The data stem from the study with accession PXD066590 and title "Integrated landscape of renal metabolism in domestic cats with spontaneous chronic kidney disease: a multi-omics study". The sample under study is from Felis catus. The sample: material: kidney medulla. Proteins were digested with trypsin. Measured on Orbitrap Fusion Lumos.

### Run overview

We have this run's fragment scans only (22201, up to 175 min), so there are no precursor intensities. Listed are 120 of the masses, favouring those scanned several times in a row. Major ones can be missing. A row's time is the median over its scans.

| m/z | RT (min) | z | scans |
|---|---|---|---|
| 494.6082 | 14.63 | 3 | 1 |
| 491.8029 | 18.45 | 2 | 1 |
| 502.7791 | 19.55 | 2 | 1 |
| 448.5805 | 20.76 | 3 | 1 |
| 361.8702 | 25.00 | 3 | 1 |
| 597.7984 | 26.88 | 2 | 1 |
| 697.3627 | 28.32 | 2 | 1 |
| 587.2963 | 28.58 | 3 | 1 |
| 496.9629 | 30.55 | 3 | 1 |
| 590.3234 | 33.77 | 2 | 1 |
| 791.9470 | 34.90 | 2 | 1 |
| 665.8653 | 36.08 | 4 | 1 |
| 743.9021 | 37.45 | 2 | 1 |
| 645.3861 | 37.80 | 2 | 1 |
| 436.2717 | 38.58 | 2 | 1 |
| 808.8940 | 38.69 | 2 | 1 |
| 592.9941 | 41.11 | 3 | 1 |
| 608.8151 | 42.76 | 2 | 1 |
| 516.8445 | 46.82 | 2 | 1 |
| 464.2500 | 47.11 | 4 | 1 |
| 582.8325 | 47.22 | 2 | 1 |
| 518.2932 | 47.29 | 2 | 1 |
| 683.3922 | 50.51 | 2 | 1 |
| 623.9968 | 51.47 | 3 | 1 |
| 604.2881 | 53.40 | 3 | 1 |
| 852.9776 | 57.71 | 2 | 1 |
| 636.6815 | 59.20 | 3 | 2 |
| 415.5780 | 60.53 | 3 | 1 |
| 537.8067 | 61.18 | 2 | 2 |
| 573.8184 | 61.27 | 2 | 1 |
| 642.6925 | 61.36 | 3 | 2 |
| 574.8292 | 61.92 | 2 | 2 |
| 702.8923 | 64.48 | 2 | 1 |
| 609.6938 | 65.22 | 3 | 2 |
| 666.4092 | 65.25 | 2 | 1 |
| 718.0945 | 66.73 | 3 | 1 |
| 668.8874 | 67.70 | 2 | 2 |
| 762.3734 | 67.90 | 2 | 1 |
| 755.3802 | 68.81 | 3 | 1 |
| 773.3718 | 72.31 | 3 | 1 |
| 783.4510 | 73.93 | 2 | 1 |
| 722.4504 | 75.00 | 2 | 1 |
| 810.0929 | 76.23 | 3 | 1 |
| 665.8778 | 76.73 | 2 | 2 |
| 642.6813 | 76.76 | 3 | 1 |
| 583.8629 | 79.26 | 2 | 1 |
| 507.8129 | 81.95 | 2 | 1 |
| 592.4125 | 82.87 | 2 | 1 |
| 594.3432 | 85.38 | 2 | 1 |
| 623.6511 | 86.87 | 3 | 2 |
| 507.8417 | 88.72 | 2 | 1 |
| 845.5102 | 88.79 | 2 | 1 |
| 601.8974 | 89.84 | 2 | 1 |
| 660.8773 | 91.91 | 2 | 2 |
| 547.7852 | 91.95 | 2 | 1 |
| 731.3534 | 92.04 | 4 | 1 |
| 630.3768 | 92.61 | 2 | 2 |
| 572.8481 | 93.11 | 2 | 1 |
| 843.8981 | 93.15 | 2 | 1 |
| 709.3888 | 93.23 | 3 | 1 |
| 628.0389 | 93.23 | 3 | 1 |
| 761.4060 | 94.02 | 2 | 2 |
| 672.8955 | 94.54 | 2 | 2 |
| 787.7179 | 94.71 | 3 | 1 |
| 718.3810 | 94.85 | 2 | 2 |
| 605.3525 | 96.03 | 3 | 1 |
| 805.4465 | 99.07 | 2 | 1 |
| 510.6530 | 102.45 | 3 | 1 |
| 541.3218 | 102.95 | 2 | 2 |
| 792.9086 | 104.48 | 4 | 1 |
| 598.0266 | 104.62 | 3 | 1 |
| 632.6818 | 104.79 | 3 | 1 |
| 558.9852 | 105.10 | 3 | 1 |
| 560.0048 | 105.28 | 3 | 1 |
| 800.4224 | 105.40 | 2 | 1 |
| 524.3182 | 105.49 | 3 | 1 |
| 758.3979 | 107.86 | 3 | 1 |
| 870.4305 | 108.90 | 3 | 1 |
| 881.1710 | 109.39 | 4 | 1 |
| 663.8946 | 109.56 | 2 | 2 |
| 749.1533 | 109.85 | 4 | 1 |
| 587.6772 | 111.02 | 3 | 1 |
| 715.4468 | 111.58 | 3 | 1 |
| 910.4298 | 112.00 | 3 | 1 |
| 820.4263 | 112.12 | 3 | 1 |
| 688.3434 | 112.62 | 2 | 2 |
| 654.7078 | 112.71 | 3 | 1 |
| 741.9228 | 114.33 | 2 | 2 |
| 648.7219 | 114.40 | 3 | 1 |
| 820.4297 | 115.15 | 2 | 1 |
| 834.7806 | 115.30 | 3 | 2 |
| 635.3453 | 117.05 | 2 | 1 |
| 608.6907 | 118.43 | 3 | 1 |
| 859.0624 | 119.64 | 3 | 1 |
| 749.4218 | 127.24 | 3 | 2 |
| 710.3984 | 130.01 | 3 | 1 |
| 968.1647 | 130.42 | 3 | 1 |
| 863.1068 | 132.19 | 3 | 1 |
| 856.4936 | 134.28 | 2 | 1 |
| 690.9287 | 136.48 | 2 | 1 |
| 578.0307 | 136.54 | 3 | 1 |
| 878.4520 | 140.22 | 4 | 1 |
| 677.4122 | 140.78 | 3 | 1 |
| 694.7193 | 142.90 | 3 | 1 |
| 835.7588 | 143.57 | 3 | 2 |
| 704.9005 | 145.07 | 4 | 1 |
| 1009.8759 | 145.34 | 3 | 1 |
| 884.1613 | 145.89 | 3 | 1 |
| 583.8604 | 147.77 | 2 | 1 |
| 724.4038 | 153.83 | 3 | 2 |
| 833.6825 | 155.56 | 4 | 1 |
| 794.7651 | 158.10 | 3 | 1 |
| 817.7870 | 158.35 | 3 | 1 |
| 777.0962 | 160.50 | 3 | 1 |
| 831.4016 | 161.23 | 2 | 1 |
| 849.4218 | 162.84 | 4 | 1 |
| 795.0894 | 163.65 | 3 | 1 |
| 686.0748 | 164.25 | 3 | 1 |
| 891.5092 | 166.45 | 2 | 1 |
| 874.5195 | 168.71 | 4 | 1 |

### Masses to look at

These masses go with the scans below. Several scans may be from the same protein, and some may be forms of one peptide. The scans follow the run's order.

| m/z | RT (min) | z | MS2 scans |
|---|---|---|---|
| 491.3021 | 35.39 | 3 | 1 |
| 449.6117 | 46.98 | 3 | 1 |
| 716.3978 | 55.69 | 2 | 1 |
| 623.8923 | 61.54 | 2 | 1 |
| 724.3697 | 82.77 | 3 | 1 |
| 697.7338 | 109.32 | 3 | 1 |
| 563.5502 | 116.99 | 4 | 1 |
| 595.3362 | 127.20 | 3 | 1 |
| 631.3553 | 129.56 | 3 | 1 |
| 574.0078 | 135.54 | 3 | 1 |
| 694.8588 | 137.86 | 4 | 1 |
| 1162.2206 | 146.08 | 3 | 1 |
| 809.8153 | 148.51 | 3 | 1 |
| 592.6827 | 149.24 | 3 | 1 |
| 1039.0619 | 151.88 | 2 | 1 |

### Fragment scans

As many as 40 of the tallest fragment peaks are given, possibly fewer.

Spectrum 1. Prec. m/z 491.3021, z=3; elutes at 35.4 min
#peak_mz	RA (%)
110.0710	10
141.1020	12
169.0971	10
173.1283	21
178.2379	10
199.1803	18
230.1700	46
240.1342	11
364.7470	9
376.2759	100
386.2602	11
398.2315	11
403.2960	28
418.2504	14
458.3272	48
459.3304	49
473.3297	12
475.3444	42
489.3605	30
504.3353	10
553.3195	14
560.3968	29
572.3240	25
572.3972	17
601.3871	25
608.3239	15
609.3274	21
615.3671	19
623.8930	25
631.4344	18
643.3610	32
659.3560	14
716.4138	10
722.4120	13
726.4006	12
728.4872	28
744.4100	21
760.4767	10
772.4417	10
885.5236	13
Peptide: (tmt)-TSPGATPAAIK(tmt)
Confidence in the match: 0.99
Peak assignments: 230.17 -> intact tag; 240.13 -> int(PAA); 364.75 -> y5^2; 376.28 -> y1; 418.25 -> b2; 489.36 -> y2; 560.40 -> y3; 572.32 -> b4; 615.37 -> a5; 631.43 -> y4; 643.36 -> b5; 716.41 -> a6; 726.40 -> b6-H2O; 728.49 -> y5; 744.41 -> b6

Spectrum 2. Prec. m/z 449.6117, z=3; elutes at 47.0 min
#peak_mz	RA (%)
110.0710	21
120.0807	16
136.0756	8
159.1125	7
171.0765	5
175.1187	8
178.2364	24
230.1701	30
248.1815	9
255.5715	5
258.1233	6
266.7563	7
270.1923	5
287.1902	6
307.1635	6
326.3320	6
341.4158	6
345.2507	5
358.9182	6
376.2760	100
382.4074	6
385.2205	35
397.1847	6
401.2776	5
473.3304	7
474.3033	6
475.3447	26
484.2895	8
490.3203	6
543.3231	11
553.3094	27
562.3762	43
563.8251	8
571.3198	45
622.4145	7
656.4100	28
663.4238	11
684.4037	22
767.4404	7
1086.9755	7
Peptide: RLDVSLTSVK(tmt)
Confidence in the match: 0.99
Peak assignments: 230.17 -> intact tag; 270.19 -> b2; 376.28 -> y1; 385.22 -> b3; 475.34 -> y2; 484.29 -> b4; 543.32 -> a5; 553.31 -> b5-H2O; 562.38 -> y3; 571.32 -> b5; 656.41 -> a6; 663.42 -> y4; 684.40 -> b6; 767.44 -> b7-H2O

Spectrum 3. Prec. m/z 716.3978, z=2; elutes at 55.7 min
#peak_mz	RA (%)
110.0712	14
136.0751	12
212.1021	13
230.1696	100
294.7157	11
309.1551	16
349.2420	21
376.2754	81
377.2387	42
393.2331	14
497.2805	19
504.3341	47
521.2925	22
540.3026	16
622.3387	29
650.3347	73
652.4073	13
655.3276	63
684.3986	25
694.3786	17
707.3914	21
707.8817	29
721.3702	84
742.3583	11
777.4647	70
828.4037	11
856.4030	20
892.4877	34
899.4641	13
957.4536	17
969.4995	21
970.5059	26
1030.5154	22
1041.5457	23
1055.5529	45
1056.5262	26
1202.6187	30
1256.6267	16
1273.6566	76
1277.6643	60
Peptide: (tmt)-FYDSNTVK(tmt)
Confidence in the match: 0.99
Peak assignments: 136.08 -> imm Y; 230.17 -> intact tag; 349.24 -> a1; 376.28 -> y1; 377.24 -> b1; 540.30 -> b2; 655.33 -> b3; 707.39 -> precursor-H2O^2; 707.88 -> precursor-NH3^2; 742.36 -> b4; 777.46 -> y5; 828.40 -> a5; 856.40 -> b5; 892.49 -> y6; 957.45 -> b6; 1055.55 -> y7; 1056.53 -> b7

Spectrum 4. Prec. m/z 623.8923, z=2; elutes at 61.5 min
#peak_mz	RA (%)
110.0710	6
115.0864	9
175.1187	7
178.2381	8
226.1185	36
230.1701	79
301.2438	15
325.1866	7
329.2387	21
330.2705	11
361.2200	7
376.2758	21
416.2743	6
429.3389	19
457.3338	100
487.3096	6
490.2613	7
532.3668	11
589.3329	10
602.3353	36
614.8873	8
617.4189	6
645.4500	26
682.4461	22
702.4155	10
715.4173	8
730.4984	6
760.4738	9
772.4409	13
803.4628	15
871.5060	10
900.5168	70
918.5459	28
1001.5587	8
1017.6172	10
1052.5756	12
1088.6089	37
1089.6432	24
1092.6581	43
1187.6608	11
Peptide: (tmt)-VSADLGVK(tmt)
Confidence in the match: 0.99
Peak assignments: 230.17 -> intact tag; 301.24 -> a1; 329.24 -> b1; 376.28 -> y1; 416.27 -> b2; 457.33 -> y2-H2O; 487.31 -> b3; 532.37 -> y3; 602.34 -> b4; 614.89 -> precursor-H2O^2; 645.45 -> y4; 715.42 -> b5; 760.47 -> y5; 772.44 -> b6; 871.51 -> b7; 918.55 -> y7

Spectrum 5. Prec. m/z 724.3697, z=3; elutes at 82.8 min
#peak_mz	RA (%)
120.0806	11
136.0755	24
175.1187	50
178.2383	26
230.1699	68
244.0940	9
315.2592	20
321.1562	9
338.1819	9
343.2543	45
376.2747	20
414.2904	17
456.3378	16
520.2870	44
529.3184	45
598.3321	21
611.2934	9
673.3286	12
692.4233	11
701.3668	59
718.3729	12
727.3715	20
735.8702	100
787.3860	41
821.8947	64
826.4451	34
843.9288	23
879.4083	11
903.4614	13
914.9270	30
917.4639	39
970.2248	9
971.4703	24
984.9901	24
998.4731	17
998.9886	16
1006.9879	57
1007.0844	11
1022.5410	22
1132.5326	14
Peptide: (tmt)-LADGDSTNEGRVEIFYR
Confidence in the match: 0.99
Peak assignments: 120.08 -> imm F; 136.08 -> imm Y; 175.12 -> y1; 230.17 -> intact tag; 244.09 -> int(NE); 315.26 -> a1; 321.16 -> y2-NH3; 338.18 -> y2; 343.25 -> b1; 414.29 -> b2; 520.29 -> y8^2; 529.32 -> b3; 598.33 -> y4; 673.33 -> b11^2; 701.37 -> b5; 727.37 -> y5; 735.87 -> y12^2; 787.39 -> b13^2; 821.89 -> y14^2; 826.45 -> y6; 843.93 -> b14^2; 879.41 -> y15^2; 914.93 -> y16^2; 917.46 -> b15^2; 998.99 -> b16^2; 1022.54 -> y8-NH3; 1132.53 -> b9

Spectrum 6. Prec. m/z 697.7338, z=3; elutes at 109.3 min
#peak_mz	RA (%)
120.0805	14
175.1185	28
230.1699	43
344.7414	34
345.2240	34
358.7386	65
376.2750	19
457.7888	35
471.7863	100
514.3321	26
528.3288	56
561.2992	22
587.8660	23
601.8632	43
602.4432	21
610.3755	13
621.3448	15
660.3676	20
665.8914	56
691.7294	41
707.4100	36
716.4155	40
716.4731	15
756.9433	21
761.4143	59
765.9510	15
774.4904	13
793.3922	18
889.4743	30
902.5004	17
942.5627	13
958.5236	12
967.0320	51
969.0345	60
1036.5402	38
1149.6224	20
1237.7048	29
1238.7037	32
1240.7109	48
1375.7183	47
Peptide: (tmt)-K(tmt)EPELFQTVSEGLR
Confidence in the match: 0.99
Peak assignments: 120.08 -> imm F; 175.12 -> y1; 230.17 -> intact tag; 345.22 -> y3; 358.74 -> b2^2; 471.79 -> b4^2; 528.33 -> b5^2; 561.30 -> y5; 601.86 -> b6^2; 660.37 -> y6; 665.89 -> b7^2; 691.73 -> precursor-H2O^3; 707.41 -> b8-H2O^2; 716.42 -> b8^2; 716.47 -> b2; 756.94 -> b9-H2O^2; 761.41 -> y7; 765.95 -> b9^2; 889.47 -> y8; 902.50 -> b12^2; 942.56 -> b4; 1036.54 -> y9; 1149.62 -> y10; 1375.72 -> y12

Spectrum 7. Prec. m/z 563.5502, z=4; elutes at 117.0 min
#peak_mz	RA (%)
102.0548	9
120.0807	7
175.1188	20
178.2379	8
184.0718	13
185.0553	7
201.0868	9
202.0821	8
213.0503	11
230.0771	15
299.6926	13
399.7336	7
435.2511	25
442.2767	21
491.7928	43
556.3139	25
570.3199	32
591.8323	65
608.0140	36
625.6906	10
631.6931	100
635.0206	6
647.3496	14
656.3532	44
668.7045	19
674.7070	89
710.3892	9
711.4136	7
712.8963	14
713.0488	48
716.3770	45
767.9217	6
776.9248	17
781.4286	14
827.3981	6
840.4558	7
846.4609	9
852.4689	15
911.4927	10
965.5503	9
Peptide: NDEALRQLEAELAAERPGLR
Confidence in the match: 0.99
Peak assignments: 102.05 -> imm E; 175.12 -> y1; 201.09 -> int(EA); 202.08 -> a2; 213.05 -> b2-NH3; 230.08 -> b2; 299.69 -> y5^2; 399.73 -> y7^2; 435.25 -> y8^2; 442.28 -> y4; 491.79 -> y9^2; 556.31 -> y10^2; 570.32 -> y15^3; 591.83 -> y11^2; 608.01 -> y16^3; 631.69 -> y17^3; 647.35 -> y12-H2O^2; 656.35 -> y12^2; 674.71 -> y18^3; 710.39 -> y6-NH3; 712.90 -> y13^2; 713.05 -> y19^3; 767.92 -> y14-H2O^2; 776.92 -> y14^2; 781.43 -> y7-NH3; 827.40 -> b7; 846.46 -> y15-NH3^2; 852.47 -> y8-NH3; 965.55 -> y9-NH3

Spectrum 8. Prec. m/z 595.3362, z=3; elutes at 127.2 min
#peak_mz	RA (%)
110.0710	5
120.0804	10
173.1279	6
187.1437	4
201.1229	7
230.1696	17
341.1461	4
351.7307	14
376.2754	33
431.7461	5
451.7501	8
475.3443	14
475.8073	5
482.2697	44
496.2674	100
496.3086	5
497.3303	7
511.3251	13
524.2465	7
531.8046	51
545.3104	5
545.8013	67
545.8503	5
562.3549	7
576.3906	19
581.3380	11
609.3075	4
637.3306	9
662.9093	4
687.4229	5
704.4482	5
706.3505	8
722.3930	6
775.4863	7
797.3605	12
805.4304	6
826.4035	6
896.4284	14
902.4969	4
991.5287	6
Peptide: SLHDALC(cam)VLAQTVK(tmt)
Confidence in the match: 0.99
Peak assignments: 110.07 -> imm H; 173.13 -> a2; 201.12 -> b2; 230.17 -> intact tag; 376.28 -> y1; 475.34 -> y2; 524.25 -> b5; 576.39 -> y3; 637.33 -> b6; 687.42 -> y4-NH3; 704.45 -> y4; 775.49 -> y5; 797.36 -> b7; 896.43 -> b8

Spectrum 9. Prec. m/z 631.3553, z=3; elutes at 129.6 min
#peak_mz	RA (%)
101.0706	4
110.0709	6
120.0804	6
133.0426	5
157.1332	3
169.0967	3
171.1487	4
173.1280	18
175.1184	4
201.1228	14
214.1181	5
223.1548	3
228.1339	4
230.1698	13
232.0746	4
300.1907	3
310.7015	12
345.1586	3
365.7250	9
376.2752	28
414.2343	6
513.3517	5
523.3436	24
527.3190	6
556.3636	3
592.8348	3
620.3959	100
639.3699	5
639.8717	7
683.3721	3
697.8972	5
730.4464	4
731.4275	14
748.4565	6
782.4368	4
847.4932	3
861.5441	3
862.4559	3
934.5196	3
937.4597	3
Peptide: TVVNISSVC(cam)ALQPFK(tmt)
Confidence in the match: 0.99
Peak assignments: 101.07 -> imm Q; 120.08 -> imm F; 133.04 -> imm C(cam); 173.13 -> a2; 201.12 -> b2; 214.12 -> int(VN); 228.13 -> int(NI); 230.17 -> intact tag; 232.07 -> int(C(cam)A); 300.19 -> b3; 310.70 -> y3^2; 345.16 -> int(C(cam)AL); 376.28 -> y1; 414.23 -> b4; 523.34 -> y2; 527.32 -> b5; 620.40 -> y3; 683.37 -> y10^2; 730.45 -> y4-H2O; 731.43 -> y4-NH3; 748.46 -> y4; 782.44 -> b8-H2O; 861.54 -> y5

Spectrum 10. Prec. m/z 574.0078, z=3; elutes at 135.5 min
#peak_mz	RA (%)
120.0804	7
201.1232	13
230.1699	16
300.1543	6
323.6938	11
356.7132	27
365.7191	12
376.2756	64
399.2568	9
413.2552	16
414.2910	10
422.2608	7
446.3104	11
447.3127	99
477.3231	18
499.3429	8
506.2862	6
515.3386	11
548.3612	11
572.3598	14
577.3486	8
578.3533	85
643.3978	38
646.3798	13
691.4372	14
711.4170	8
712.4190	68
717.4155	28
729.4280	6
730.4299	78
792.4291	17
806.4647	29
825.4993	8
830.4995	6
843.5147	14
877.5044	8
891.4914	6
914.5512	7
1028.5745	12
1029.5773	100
Peptide: (tmt)-AITGASLADIMAK(tmt)
Confidence in the match: 0.99
Peak assignments: 201.12 -> int(SL); 230.17 -> intact tag; 300.15 -> int(LAD); 376.28 -> y1; 414.29 -> b2; 447.31 -> y2; 515.34 -> b3; 572.36 -> b4; 578.35 -> y3; 643.40 -> b5; 691.44 -> y4; 712.42 -> b6-H2O; 730.43 -> b6; 806.46 -> y5; 825.50 -> b7-H2O; 843.51 -> b7; 877.50 -> y6; 914.55 -> b8; 1029.58 -> b9
Likely also present: (tmt)-VGLM(ox)AIVDEATK(tmt)/3 at m/z 574.34, with 477.32 -> y2; 499.34 -> b3; 548.36 -> y3; 646.38 -> b4; 717.42 -> b5; 792.43 -> y5; 830.50 -> b6

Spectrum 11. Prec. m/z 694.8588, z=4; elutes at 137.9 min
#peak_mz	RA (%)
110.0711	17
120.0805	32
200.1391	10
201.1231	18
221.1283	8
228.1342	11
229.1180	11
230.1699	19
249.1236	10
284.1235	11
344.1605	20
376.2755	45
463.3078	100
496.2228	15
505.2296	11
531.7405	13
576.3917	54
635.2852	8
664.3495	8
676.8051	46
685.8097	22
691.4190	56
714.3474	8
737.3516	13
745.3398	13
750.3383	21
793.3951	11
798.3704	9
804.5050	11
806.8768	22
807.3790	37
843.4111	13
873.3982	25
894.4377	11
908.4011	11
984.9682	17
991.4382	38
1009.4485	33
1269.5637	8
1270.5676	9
Peptide: NLQHHDYTPYTFLDLNLDLSK(tmt)
Confidence in the match: 0.99
Peak assignments: 110.07 -> imm H; 120.08 -> imm F; 200.14 -> a2; 201.12 -> int(LS); 221.13 -> int(TF-CO); 228.13 -> b2; 229.12 -> int(LD); 230.17 -> intact tag; 249.12 -> int(TF); 376.28 -> y1; 463.31 -> y2; 496.22 -> b8-H2O^2; 505.23 -> b8^2; 576.39 -> y3; 635.29 -> b10^2; 676.81 -> b11-H2O^2; 685.81 -> b11^2; 691.42 -> y4; 737.35 -> int(PYTFLD); 745.34 -> b6; 750.34 -> b12-H2O^2; 804.51 -> y5; 806.88 -> b13-H2O^2; 807.38 -> b13-NH3^2; 873.40 -> b14^2; 908.40 -> b7; 991.44 -> b8-H2O; 1009.45 -> b8; 1269.56 -> b10; 1270.57 -> b10 isotope

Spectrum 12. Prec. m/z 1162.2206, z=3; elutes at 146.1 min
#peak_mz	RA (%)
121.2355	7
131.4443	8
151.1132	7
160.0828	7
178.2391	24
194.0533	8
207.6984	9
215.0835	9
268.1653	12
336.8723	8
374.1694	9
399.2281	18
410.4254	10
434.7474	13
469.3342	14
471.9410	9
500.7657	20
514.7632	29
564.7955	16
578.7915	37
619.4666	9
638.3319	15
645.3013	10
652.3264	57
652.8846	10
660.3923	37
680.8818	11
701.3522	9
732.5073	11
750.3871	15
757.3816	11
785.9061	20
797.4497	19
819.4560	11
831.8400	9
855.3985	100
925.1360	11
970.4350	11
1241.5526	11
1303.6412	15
Peptide: (tmt)-GPIYHAC(cam)QFPVALLEAC(cam)SGVDDPEFGYSR
Confidence in the match: 0.90
Peak assignments: 268.17 -> int(PVA); 374.17 -> int(PEF); 399.23 -> b5^2; 434.75 -> b6^2; 469.33 -> a3; 514.76 -> b7^2; 578.79 -> b8^2; 652.33 -> b9^2; 660.39 -> b4; 750.39 -> b11^2; 785.91 -> b12^2; 797.45 -> b5; 855.40 -> y7; 970.44 -> y8; 1241.55 -> y11; 1303.64 -> b9

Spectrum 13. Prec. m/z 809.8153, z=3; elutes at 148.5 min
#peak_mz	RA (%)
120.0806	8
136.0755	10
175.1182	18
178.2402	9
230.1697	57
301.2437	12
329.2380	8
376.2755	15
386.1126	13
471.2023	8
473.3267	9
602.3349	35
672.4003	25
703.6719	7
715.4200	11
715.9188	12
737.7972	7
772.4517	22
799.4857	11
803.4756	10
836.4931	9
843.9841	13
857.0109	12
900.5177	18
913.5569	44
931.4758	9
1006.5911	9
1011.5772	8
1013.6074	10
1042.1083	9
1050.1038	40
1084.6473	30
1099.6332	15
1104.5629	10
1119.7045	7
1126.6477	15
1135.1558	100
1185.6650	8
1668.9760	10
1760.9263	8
Compared with scan 4, this peptide measures about 1180.65 Da heavier. Shared peaks include that scan's b1, b4, b5 and b6.
Peptide: (tmt)-VSADLGVK(tmt)DSLQQLLGAVR
Confidence in the match: 0.99
Peak assignments: 175.12 -> y1; 230.17 -> intact tag; 301.24 -> a1; 329.24 -> b1; 602.33 -> b4; 672.40 -> b9^2; 715.42 -> b5; 715.92 -> b10^2; 772.45 -> b6; 836.49 -> b12^2; 857.01 -> y14^2; 900.52 -> b13^2; 913.56 -> y15^2; 1006.59 -> y17^2; 1013.61 -> b15^2; 1042.11 -> b16^2; 1050.10 -> y18^2; 1084.65 -> y10

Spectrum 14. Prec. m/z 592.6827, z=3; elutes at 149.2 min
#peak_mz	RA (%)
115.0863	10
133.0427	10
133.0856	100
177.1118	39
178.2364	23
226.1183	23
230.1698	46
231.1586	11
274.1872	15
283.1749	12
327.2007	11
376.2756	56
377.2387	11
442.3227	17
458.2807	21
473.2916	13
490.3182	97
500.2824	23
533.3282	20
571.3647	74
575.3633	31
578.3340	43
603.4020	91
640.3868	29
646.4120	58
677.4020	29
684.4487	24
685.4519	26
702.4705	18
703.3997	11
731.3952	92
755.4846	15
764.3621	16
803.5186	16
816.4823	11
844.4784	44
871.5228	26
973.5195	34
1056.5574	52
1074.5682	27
Peptide: (tmt)-LVEC(cam)LETVLNK(tmt)
Confidence in the match: 0.99
Peak assignments: 133.04 -> imm C(cam); 230.17 -> intact tag; 327.20 -> int(VLN); 376.28 -> y1; 442.32 -> b2; 473.29 -> y2-NH3; 490.32 -> y2; 571.36 -> b3; 603.40 -> y3; 702.47 -> y4; 703.40 -> a4; 731.40 -> b4; 803.52 -> y5; 816.48 -> a5; 844.48 -> b5; 973.52 -> b6; 1056.56 -> b7-H2O; 1074.57 -> b7
Likely also present: (tmt)-FVGIPQLLVSDK(tmt)/3 at m/z 592.03, with 533.33 -> b3; 578.33 -> y3; 646.41 -> b4; 677.40 -> y4; 871.52 -> b6

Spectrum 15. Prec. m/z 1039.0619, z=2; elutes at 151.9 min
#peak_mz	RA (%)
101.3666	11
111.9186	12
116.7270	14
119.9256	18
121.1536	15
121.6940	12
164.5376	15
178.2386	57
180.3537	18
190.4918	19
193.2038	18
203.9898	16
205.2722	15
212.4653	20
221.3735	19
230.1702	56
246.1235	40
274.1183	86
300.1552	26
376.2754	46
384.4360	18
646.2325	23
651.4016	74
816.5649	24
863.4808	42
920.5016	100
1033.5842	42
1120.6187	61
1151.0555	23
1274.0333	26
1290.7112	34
Peptide: no reliable match

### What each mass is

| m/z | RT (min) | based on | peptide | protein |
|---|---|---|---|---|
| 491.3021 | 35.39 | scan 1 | (tmt)-TSPGATPAAIK(tmt) | CAPG |
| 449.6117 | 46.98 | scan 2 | RLDVSLTSVK(tmt) | LGALS3BP |
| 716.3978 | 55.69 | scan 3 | (tmt)-FYDSNTVK(tmt) | PAK2 |
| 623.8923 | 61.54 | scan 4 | (tmt)-VSADLGVK(tmt) | SPR |
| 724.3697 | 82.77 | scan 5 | (tmt)-LADGDSTNEGRVEIFYR | LGALS3BP |
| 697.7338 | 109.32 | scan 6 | (tmt)-K(tmt)EPELFQTVSEGLR | MAP4K2 |
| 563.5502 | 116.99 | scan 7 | NDEALRQLEAELAAERPGLR | SPR |
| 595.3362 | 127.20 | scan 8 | SLHDALC(cam)VLAQTVK(tmt) | CCT2 |
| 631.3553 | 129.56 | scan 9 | TVVNISSVC(cam)ALQPFK(tmt) | SPR |
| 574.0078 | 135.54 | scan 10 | (tmt)-AITGASLADIMAK(tmt) | RPL24 |
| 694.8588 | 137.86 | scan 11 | NLQHHDYTPYTFLDLNLDLSK(tmt) | NDUFV3 |
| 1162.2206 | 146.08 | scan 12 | (tmt)-GPIYHAC(cam)QFPVALLEAC(cam)SGVDDPEFGYSR | FGF2 |
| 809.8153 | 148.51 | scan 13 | (tmt)-VSADLGVK(tmt)DSLQQLLGAVR | SPR |
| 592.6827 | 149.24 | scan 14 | (tmt)-LVEC(cam)LETVLNK(tmt) | AP2A1 |
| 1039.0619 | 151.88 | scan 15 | unassigned | - |

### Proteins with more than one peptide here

- Scans 2 and 5: 2 peptides of Galectin-3-binding protein (LGALS3BP, A0ABI7Y9R3). These scans cover residues 26-42 and 218-227 of its 562 residues.
- Scans 4, 7, 9 and 13: 4 peptides of Sepiapterin reductase (SPR, A0ABI7XKL8). These scans cover residues 49-68, 72-90 and 157-171 of its 267 residues.